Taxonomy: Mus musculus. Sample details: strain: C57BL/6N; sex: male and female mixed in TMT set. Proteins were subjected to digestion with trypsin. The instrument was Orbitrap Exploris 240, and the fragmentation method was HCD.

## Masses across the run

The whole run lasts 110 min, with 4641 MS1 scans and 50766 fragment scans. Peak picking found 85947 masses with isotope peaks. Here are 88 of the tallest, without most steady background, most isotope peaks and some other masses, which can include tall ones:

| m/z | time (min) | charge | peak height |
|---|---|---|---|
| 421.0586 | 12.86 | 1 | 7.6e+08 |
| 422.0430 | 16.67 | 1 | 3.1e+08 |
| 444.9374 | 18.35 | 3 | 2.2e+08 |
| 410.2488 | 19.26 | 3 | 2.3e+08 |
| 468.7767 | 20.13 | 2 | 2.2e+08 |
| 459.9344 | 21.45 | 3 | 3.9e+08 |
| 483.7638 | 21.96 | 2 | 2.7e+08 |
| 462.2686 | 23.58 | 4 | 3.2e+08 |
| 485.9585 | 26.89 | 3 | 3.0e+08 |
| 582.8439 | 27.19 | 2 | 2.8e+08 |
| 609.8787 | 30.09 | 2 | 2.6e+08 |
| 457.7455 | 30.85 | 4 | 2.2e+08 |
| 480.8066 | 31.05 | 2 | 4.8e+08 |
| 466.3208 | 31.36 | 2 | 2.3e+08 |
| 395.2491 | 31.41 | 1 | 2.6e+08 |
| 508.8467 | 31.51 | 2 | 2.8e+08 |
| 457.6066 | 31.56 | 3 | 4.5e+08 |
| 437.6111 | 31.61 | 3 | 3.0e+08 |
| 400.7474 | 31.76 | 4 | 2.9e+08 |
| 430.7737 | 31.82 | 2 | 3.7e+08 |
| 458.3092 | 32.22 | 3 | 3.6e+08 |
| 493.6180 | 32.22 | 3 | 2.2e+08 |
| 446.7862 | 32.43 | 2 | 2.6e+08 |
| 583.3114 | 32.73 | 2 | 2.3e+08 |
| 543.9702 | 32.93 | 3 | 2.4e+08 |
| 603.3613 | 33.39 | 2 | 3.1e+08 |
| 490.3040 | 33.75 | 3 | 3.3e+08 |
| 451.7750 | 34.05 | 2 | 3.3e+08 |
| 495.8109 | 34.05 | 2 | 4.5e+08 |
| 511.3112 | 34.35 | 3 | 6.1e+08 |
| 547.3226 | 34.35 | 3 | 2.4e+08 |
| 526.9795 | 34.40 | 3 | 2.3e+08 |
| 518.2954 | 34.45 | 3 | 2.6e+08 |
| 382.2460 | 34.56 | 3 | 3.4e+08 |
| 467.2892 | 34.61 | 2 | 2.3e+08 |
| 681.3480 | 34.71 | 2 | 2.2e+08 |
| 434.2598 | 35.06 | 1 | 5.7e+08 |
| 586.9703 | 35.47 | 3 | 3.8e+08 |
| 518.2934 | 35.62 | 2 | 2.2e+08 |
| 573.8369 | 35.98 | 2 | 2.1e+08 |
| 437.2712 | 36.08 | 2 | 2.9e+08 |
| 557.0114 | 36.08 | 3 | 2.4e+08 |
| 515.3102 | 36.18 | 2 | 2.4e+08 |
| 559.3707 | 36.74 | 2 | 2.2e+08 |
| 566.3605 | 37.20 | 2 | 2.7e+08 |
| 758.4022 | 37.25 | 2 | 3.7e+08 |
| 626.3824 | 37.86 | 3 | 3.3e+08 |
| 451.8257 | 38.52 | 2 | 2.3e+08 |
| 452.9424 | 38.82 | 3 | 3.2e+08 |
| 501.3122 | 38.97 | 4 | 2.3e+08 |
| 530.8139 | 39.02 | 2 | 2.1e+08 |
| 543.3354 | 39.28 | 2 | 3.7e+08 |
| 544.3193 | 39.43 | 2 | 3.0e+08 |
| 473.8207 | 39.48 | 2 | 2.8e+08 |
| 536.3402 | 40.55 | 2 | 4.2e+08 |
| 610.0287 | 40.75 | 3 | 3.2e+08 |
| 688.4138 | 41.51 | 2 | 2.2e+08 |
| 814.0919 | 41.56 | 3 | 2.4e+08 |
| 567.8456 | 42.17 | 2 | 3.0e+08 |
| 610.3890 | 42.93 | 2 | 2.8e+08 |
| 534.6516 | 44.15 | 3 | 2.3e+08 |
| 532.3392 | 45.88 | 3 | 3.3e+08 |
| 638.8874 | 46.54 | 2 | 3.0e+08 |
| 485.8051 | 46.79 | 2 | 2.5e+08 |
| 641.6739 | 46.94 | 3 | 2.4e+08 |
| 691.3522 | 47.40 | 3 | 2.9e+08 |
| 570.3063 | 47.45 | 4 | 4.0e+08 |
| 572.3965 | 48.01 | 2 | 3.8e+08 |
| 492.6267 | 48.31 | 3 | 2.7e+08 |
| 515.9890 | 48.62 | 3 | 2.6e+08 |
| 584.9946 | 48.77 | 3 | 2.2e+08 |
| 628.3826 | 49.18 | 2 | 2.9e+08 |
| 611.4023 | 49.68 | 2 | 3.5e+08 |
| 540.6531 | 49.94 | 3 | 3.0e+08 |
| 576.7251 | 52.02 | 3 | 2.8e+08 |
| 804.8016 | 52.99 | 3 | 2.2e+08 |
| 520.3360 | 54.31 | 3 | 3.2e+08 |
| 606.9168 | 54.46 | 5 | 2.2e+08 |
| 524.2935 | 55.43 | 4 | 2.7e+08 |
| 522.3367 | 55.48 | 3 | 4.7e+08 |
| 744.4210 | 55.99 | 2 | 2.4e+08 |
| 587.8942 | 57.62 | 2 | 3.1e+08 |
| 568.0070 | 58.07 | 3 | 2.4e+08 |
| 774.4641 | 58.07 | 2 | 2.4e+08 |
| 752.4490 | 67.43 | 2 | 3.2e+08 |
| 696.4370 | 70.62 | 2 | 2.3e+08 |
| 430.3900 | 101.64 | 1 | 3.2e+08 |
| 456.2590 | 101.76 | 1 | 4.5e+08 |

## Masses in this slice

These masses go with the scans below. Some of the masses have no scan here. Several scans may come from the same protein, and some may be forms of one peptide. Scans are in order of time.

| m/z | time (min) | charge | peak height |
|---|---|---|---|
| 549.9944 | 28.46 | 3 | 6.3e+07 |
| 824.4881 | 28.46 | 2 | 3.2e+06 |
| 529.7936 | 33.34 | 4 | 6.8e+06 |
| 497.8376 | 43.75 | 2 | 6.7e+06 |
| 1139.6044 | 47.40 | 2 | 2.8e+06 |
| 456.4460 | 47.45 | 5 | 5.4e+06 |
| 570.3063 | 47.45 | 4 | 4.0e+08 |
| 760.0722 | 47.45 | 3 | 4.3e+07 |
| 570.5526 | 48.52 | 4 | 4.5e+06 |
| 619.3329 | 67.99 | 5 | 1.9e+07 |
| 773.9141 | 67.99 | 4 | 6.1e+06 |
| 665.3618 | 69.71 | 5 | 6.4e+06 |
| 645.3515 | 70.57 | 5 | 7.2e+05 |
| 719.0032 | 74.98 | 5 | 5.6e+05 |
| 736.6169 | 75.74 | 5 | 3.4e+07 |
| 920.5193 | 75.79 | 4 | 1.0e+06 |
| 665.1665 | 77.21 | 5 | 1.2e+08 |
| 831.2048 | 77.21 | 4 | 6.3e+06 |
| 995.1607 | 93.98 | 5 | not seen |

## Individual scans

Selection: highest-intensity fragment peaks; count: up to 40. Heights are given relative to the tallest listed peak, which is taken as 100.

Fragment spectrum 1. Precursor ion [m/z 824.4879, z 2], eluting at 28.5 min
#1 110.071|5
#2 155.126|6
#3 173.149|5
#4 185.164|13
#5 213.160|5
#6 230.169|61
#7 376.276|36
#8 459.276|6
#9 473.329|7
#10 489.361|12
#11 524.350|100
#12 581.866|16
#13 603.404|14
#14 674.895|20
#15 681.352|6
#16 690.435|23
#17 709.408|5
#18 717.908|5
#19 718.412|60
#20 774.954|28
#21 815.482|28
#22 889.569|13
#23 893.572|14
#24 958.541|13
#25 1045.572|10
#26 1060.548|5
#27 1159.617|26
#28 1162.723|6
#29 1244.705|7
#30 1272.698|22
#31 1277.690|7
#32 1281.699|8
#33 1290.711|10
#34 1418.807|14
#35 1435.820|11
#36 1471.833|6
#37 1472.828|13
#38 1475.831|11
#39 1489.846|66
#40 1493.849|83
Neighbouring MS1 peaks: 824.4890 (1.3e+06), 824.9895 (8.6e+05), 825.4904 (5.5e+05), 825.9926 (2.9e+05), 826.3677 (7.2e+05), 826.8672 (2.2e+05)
Proposed peptides:
1. VLSGEDK[TMT6plex]SNIK[TMT6plex]: almost certain, 99%
Ion assignments:
376.276	y1
489.361	y2
603.404	y3
690.435	y4
524.350	y5(2+)
1162.723	y6
581.866	y6(2+)
674.895	y8(2+)
1435.820	y9
718.412	y9(2+)
774.954	y10(2+)
213.160	b2
958.541	b7
1045.572	b8
1159.617	b9
1272.698	b10
709.408	y9-H2O(2+)
185.164	a2
1244.705	a10
815.482	precursor-H2O(2+)
230.169	intact tag

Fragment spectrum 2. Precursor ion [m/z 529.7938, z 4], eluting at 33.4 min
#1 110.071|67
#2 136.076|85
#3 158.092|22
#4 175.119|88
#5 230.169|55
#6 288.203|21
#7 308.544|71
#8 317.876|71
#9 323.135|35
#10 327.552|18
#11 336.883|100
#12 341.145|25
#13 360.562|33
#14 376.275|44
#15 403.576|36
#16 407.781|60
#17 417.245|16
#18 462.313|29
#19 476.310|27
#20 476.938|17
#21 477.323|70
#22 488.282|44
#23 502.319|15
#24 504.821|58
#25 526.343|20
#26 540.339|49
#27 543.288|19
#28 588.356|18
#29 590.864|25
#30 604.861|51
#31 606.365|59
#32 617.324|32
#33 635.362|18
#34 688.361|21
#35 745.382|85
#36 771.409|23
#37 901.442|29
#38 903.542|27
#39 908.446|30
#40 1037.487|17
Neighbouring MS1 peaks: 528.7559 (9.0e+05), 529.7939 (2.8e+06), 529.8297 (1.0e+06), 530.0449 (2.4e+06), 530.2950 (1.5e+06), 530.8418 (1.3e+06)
Proposed peptides:
1. [TMT6plex]-K[TMT6plex]IGGHGAEYGAEALER: almost certain, 99%
Ion assignments:
175.119	y1
417.245	y3
488.282	y4
617.324	y5
688.361	y6
745.382	y7
908.446	y8
1037.487	y9
407.781	b4(2+)
476.310	b5(2+)
317.876	b5(3+)
504.821	b6(2+)
336.883	b6(3+)
540.339	b7(2+)
360.562	b7(3+)
604.861	b8(2+)
403.576	b8(3+)
476.938	b10(3+)
158.092	y1-NH3
110.071	Imm-H
136.076	Imm-Y
230.169	intact tag

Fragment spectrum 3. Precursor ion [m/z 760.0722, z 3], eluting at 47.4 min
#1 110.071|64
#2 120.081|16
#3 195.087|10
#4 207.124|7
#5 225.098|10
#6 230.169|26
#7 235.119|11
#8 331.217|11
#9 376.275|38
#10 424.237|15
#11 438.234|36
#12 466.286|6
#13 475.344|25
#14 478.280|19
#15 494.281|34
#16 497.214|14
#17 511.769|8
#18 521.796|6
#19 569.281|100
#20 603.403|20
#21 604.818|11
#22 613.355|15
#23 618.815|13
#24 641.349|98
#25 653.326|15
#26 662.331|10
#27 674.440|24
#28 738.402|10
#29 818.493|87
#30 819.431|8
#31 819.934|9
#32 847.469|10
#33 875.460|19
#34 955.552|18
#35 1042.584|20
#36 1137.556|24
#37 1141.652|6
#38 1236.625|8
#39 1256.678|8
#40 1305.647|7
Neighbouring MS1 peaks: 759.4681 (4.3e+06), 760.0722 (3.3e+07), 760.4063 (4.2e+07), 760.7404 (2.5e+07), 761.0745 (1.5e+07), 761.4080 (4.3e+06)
Proposed peptides:
1. [TMT6plex]-TYFPHFDVSHGSAQVK[TMT6plex]: almost certain, 99%
Ion assignments:
376.275	y1
475.344	y2
603.403	y3
674.440	y4
818.493	y6
955.552	y7
478.280	y7(2+)
1042.584	y8
521.796	y8(2+)
1141.652	y9
1256.678	y10
819.431	y13(2+)
331.217	b1
494.281	b2
641.349	b3
738.402	b4
875.460	b5
438.234	b5(2+)
511.769	b6(2+)
1137.556	b7
569.281	b7(2+)
1236.625	b8
618.815	b8(2+)
662.331	b9(2+)
1305.647	b9-H2O
653.326	b9-H2O(2+)
466.286	a2
613.355	a3
847.469	a5
195.087	internal HG
207.124	internal PH-CO
225.098	internal SH
235.119	internal PH
497.214	internal PHFD
110.071	Imm-H
120.081	Imm-F
230.169	intact tag
819.934	y13(2+) 13C

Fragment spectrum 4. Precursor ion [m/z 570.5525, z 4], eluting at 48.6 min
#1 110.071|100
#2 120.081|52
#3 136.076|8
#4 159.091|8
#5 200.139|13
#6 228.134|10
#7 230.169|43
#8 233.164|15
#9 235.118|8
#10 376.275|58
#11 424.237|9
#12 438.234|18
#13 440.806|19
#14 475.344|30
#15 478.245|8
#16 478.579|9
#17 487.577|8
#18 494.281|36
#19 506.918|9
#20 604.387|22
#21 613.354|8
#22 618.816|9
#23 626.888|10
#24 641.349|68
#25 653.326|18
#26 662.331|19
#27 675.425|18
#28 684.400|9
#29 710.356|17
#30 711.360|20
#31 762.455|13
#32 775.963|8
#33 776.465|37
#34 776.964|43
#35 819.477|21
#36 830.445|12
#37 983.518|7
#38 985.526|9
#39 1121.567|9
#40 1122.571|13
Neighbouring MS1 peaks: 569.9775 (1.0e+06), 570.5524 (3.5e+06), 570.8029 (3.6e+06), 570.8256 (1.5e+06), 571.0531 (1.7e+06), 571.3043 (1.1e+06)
Compared with scan 3, the neutral mass is about 0.99 Da heavier. Recurring here: scan 3's b2, b3, b5(2+), b8(2+), b9(2+), y1 and y2. Shifted by that mass: scan 3's y3 to 604.387, y4 to 675.425, y6 to 819.477.
Proposed peptides:
1. [TMT6plex]-TYFPHFDVSHGSAQ[Deamidated]VK[TMT6plex]: almost certain, 99%
Ion assignments:
376.275	y1
475.344	y2
604.387	y3
675.425	y4
762.455	y5
819.477	y6
494.281	b2
641.349	b3
438.234	b5(2+)
618.816	b8(2+)
662.331	b9(2+)
487.577	b10(3+)
653.326	b9-H2O(2+)
613.354	a3
235.118	internal PH
110.071	Imm-H
120.081	Imm-F
136.076	Imm-Y
230.169	intact tag

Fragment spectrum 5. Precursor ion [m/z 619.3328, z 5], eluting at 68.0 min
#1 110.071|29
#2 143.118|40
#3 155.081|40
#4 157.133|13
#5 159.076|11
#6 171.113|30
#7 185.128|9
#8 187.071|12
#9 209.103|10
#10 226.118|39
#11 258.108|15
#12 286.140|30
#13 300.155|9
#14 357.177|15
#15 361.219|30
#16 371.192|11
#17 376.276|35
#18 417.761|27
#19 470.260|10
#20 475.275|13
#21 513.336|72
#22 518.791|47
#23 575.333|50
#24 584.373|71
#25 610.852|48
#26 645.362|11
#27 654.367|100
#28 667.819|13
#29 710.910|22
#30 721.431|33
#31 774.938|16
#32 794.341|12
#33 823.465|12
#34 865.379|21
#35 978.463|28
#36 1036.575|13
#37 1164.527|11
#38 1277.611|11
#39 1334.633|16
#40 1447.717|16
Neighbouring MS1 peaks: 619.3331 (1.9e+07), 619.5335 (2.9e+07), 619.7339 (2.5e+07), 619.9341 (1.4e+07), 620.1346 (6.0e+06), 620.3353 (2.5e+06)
Proposed peptides:
1. VADALANAAGHLDDLPGALSALSDLHAHK[TMT6plex]: almost certain, 99%
Ion assignments:
376.276	y1
513.336	y2
584.373	y3
721.431	y4
361.219	y4(2+)
417.761	y5(2+)
475.275	y6(2+)
1036.575	y7
518.791	y7(2+)
575.333	y8(2+)
610.852	y9(2+)
654.367	y10(2+)
710.910	y11(2+)
774.938	y13(2+)
823.465	y14(2+)
171.113	b2
286.140	b3
357.177	b4
470.260	b5
1334.633	b14
667.819	b14(2+)
1447.717	b15
645.362	y10-H2O(2+)
143.118	a2
155.081	internal PG
157.133	internal AL-CO
159.076	internal SA
185.128	internal AL
187.071	internal AD
209.103	internal HA
226.118	internal PGA
258.108	internal ADA
300.155	internal DAL
371.192	internal ADAL
110.071	Imm-H

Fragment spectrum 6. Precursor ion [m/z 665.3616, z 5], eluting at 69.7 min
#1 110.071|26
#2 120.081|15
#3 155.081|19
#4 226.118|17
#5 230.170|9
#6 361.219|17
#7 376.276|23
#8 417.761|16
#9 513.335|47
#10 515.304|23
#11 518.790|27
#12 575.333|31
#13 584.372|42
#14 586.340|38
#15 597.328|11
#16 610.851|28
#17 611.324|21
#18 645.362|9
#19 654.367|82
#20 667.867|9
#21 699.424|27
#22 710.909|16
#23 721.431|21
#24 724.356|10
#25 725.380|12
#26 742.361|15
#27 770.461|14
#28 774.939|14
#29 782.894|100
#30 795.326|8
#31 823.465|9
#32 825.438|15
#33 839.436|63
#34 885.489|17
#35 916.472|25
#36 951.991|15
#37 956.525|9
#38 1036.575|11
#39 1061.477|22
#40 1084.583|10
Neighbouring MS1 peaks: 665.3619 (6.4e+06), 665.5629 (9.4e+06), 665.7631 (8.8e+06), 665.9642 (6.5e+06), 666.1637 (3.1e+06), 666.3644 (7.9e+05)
Proposed peptides:
1. [TMT6plex]-VADALAS[Formyl]AAGHLDDLPGALSALSDLHAHK[TMT6plex]: highly likely, 90%
Ion assignments:
376.276	y1
513.335	y2
584.372	y3
721.431	y4
361.219	y4(2+)
417.761	y5(2+)
1036.575	y7
518.790	y7(2+)
575.333	y8(2+)
610.851	y9(2+)
654.367	y10(2+)
710.909	y11(2+)
774.939	y13(2+)
823.465	y14(2+)
515.304	b3
586.340	b4
699.424	b5
770.461	b6
885.489	b7
956.525	b8
1084.583	b10
611.324	b11(2+)
667.867	b12(2+)
725.380	b13(2+)
782.894	b14(2+)
839.436	b15(2+)
916.472	b17(2+)
951.991	b18(2+)
645.362	y10-H2O(2+)
155.081	internal PG
226.118	internal PGA
110.071	Imm-H
230.170	intact tag

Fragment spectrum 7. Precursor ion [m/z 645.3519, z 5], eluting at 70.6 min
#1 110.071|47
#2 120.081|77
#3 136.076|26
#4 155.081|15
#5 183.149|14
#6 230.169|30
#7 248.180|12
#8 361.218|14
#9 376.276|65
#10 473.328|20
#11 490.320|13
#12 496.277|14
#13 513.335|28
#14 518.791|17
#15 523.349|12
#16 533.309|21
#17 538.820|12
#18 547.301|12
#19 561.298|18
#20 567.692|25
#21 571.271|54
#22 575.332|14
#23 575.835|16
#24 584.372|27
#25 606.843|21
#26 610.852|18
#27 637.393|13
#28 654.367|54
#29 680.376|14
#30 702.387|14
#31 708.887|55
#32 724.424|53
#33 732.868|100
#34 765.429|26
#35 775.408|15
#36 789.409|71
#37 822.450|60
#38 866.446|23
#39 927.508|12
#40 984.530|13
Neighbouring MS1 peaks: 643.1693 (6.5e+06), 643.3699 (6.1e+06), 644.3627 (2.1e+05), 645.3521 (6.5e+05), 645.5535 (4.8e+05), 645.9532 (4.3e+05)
Against scan 5, this peptide measures about 130.10 Da heavier. The peaks in common include scan 5's y1, y2, y3, y4(2+), y7(2+), y8(2+), y9(2+) and y10(2+). Moved by the same mass, divided by the ion's charge: that scan's b14(2+) to 732.868 (b13(2+) here).
Proposed peptides:
1. [TMT6plex]-ADALANAAGHLDDLPGALSALSDLHAHK[TMT6plex]: almost certain, 99%
Ion assignments:
376.276	y1
513.335	y2
584.372	y3
361.218	y4(2+)
518.791	y7(2+)
575.332	y8(2+)
610.852	y9(2+)
654.367	y10(2+)
927.508	b8
984.530	b9
561.298	b10(2+)
732.868	b13(2+)
789.409	b14(2+)
866.446	b16(2+)
155.081	internal PG
110.071	Imm-H
230.169	intact tag
575.835	y8(2+) 13C

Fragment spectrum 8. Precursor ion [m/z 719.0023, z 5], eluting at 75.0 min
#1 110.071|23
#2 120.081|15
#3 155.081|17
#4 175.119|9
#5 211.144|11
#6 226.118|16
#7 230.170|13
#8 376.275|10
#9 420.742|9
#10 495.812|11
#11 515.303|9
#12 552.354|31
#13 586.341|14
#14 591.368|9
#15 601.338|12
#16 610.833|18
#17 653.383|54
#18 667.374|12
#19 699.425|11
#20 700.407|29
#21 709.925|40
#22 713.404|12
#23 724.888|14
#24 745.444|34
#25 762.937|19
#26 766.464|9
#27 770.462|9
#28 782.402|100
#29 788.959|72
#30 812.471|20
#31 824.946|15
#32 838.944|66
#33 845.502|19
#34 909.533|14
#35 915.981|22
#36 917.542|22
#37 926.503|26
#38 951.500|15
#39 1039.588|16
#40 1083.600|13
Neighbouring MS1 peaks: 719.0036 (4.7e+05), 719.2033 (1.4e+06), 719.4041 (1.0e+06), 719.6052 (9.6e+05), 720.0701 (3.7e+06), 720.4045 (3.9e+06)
Proposed peptides:
1. [TMT6plex]-VADALANAAGHLDDLPGALSALSDLHAHK[TMT6plex]LR: almost certain, 99%
Ion assignments:
175.119	y1
495.812	y6(2+)
552.354	y7(2+)
653.383	y9(2+)
709.925	y10(2+)
745.444	y11(2+)
788.959	y12(2+)
845.502	y13(2+)
909.533	y15(2+)
515.303	b3
586.341	b4
699.425	b5
770.462	b6
1083.600	b10
610.833	b11(2+)
667.374	b12(2+)
724.888	b13(2+)
782.402	b14(2+)
838.944	b15(2+)
915.981	b17(2+)
951.500	b18(2+)
155.081	internal PG
211.144	internal LP
226.118	internal PGA
110.071	Imm-H
230.170	intact tag
Likely co-fragmented peptide: [TMT6plex]-IEEVPELPLVVEDK[TMT6plex]VEGYK[TMT6plex], charge 4, m/z 718.92; its peaks: y1 376.275, b3 601.338, b4 700.407, b6 926.503, b7 1039.588

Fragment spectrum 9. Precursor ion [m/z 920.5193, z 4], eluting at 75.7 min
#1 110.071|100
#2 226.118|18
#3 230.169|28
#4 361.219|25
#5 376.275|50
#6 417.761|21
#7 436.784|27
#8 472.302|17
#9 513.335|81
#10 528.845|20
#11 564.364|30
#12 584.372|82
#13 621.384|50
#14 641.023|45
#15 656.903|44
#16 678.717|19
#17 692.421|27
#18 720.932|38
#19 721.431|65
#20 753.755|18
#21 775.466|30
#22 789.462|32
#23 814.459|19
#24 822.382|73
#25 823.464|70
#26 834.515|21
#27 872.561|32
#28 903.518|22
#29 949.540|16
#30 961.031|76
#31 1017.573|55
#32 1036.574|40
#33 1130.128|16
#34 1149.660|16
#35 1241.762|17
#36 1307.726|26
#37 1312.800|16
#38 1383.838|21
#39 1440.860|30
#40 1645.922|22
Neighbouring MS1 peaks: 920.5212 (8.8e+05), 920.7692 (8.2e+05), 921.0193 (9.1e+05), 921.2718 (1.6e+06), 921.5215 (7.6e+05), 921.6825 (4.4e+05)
Against scan 7, this peptide measures about 456.32 Da heavier. Shared peaks include that scan's y1, y2, y3 and y4(2+). Moved by the same mass, divided by the ion's charge: scan 7's b8 to 1383.838 (b10 here), b9 to 1440.860 (b11 here), b10(2+) to 789.462 (b12(2+) here), b13(2+) to 961.031 (b15(2+) here), b14(2+) to 1017.573 (b16(2+) here).
Proposed peptides:
1. [TMT6plex]-K[TMT6plex]VADALANAAGHLDDLPGALSALSDLHAHK[TMT6plex]: almost certain, 99%
Ion assignments:
376.275	y1
513.335	y2
584.372	y3
721.431	y4
361.219	y4(2+)
834.515	y5
417.761	y5(2+)
949.540	y6
1036.574	y7
1149.660	y8
1307.726	y10
1645.922	y14
823.464	y14(2+)
872.561	b4
436.784	b4(2+)
472.302	b5(2+)
528.845	b6(2+)
564.364	b7(2+)
1241.762	b8
621.384	b8(2+)
1312.800	b9
656.903	b9(2+)
1383.838	b10
692.421	b10(2+)
1440.860	b11
720.932	b11(2+)
789.462	b12(2+)
903.518	b14(2+)
961.031	b15(2+)
641.023	b15(3+)
1017.573	b16(2+)
678.717	b16(3+)
1130.128	b19(2+)
753.755	b19(3+)
814.459	y14-H2O(2+)
226.118	internal PGA
110.071	Imm-H
230.169	intact tag

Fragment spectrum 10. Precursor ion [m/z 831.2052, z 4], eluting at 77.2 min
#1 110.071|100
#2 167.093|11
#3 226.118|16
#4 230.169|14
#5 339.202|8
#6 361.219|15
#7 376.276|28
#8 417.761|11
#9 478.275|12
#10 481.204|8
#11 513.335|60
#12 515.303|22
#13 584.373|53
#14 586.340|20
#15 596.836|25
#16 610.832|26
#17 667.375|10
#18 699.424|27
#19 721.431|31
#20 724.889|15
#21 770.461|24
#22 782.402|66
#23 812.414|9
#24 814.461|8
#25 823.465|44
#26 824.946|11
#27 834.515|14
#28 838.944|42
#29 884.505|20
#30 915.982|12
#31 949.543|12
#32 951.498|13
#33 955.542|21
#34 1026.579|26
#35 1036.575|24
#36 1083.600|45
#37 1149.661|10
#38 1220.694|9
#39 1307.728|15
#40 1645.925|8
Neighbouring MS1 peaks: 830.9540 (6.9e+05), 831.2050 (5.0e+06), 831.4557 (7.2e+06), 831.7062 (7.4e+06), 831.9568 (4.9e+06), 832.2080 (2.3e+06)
Against scan 5, this peptide measures about 229.16 Da heavier. Shared peaks include scan 5's y1, y2, y3, y4, y4(2+), y5(2+), y7 and y14(2+). Shifted by that mass, divided by the ion's charge: scan 5's b3 to 515.303, b4 to 586.340, b5 to 699.424, b14(2+) to 782.402.
Proposed peptides:
1. [TMT6plex]-VADALANAAGHLDDLPGALSALSDLHAHK[TMT6plex]: almost certain, 99%
Ion assignments:
376.276	y1
513.335	y2
584.373	y3
721.431	y4
361.219	y4(2+)
834.515	y5
417.761	y5(2+)
949.543	y6
1036.575	y7
1149.661	y8
1220.694	y9
1307.728	y10
1645.925	y14
823.465	y14(2+)
515.303	b3
586.340	b4
699.424	b5
770.461	b6
884.505	b7
955.542	b8
1026.579	b9
1083.600	b10
610.832	b11(2+)
667.375	b12(2+)
724.889	b13(2+)
782.402	b14(2+)
838.944	b15(2+)
915.982	b17(2+)
951.498	b18(2+)
814.461	y14-H2O(2+)
226.118	internal PGA
339.202	internal LPGA
481.204	internal HLDD
110.071	Imm-H
230.169	intact tag

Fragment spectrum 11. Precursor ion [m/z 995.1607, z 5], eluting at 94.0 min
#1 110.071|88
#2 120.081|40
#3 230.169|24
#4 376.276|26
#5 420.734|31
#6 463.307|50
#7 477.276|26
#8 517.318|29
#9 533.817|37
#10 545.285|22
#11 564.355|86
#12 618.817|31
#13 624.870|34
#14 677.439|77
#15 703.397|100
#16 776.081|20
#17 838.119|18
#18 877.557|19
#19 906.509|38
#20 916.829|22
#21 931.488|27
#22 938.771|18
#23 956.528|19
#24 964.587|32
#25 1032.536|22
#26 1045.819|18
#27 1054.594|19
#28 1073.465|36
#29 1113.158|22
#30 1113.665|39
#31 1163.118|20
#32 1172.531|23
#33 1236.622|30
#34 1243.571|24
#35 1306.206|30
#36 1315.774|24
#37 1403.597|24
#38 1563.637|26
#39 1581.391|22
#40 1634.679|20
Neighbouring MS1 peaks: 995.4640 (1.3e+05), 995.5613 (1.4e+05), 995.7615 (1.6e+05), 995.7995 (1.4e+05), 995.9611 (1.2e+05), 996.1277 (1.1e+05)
Proposed peptides:
1. [TMT6plex]-LLSHC[Carbamidomethyl]LLVTLASHHPADFTPAVHASLDK[TMT6plex]FLASVSTVLTSK[TMT6plex]: about even, 45%
2. [TMT6plex]-LLSHC[Carbamidomethyl]LLVTLASHHPADFTPAVHASLDK[TMT6plex]FIASVSTVLTSK[TMT6plex]: about even, 45%
The sequence fits with Ile and with Leu.
Ion assignments under the best match:
376.276	y1
463.307	y2
564.355	y3
677.439	y4
877.557	y6
964.587	y7
1113.158	y17(2+)
420.734	b5(2+)
477.276	b6(2+)
533.817	b7(2+)
906.509	b14(2+)
624.870	b9-H2O(2+)
1163.118	b19-H2O(2+)
110.071	Imm-H
120.081	Imm-F
230.169	intact tag
1113.665	y17(2+) 13C
Likely co-fragmented peptide: [TMT6plex]-SSLWPMTFGLAC[Carbamidomethyl]C[Carbamidomethyl]AVEMMHMAAPR, charge 3, m/z 995.13; its peaks: b3 517.318, y5 545.285, b4 703.397, b6 931.488, b7 1032.536, y9 1073.465, y10 1172.531, b9 1236.622, y11 1243.571, y12 1403.597, y13 1563.637, y14 1634.679

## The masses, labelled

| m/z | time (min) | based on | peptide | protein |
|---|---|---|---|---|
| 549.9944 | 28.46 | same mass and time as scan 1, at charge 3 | VLSGEDK[TMT6plex]SNIK[TMT6plex] | Hba (or a close relative) |
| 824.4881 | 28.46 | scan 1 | VLSGEDK[TMT6plex]SNIK[TMT6plex] | Hba (or a close relative) |
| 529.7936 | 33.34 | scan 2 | [TMT6plex]-K[TMT6plex]IGGHGAEYGAEALER | Hba (or a close relative) |
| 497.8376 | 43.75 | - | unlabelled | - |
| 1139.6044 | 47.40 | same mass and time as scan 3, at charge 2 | [TMT6plex]-TYFPHFDVSHGSAQVK[TMT6plex] | Hba (or a close relative) |
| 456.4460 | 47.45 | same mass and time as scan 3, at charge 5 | [TMT6plex]-TYFPHFDVSHGSAQVK[TMT6plex] | Hba (or a close relative) |
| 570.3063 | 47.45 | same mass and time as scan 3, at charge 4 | [TMT6plex]-TYFPHFDVSHGSAQVK[TMT6plex] | Hba (or a close relative) |
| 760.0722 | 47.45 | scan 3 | [TMT6plex]-TYFPHFDVSHGSAQVK[TMT6plex] | Hba (or a close relative) |
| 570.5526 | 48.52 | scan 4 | [TMT6plex]-TYFPHFDVSHGSAQ[Deamidated]VK[TMT6plex] | Hba (or a close relative) |
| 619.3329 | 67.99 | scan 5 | VADALANAAGHLDDLPGALSALSDLHAHK[TMT6plex] | a variant or close relative of Hba |
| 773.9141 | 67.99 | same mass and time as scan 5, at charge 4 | VADALANAAGHLDDLPGALSALSDLHAHK[TMT6plex] | a variant or close relative of Hba |
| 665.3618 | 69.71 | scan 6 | [TMT6plex]-VADALAS[Formyl]AAGHLDDLPGALSALSDLHAHK[TMT6plex] | Hba (or a close relative) |
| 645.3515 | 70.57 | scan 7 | [TMT6plex]-ADALANAAGHLDDLPGALSALSDLHAHK[TMT6plex] | a variant or close relative of Hba |
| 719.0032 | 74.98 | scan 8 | [TMT6plex]-VADALANAAGHLDDLPGALSALSDLHAHK[TMT6plex]LR | a variant or close relative of Hba |
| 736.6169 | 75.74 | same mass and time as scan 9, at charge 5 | [TMT6plex]-K[TMT6plex]VADALANAAGHLDDLPGALSALSDLHAHK[TMT6plex] | a variant or close relative of Hba |
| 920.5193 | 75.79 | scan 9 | [TMT6plex]-K[TMT6plex]VADALANAAGHLDDLPGALSALSDLHAHK[TMT6plex] | a variant or close relative of Hba |
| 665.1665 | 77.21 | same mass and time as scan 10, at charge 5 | [TMT6plex]-VADALANAAGHLDDLPGALSALSDLHAHK[TMT6plex] | a variant or close relative of Hba |
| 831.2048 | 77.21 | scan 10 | [TMT6plex]-VADALANAAGHLDDLPGALSALSDLHAHK[TMT6plex] | a variant or close relative of Hba |
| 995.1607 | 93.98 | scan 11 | [TMT6plex]-LLSHC[Carbamidomethyl]LLVTLASHHPADFTPAVHASLDK[TMT6plex]FLASVSTVLTSK[TMT6plex] (I or L uncertain) | Hba (or a close relative) |

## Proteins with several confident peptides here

- Scans 1, 2, 3, 4, 5, 6, 7, 8, 9, 10 and 11: 9 peptides of Hemoglobin subunit alpha (Hba, P01942) or of its close relatives.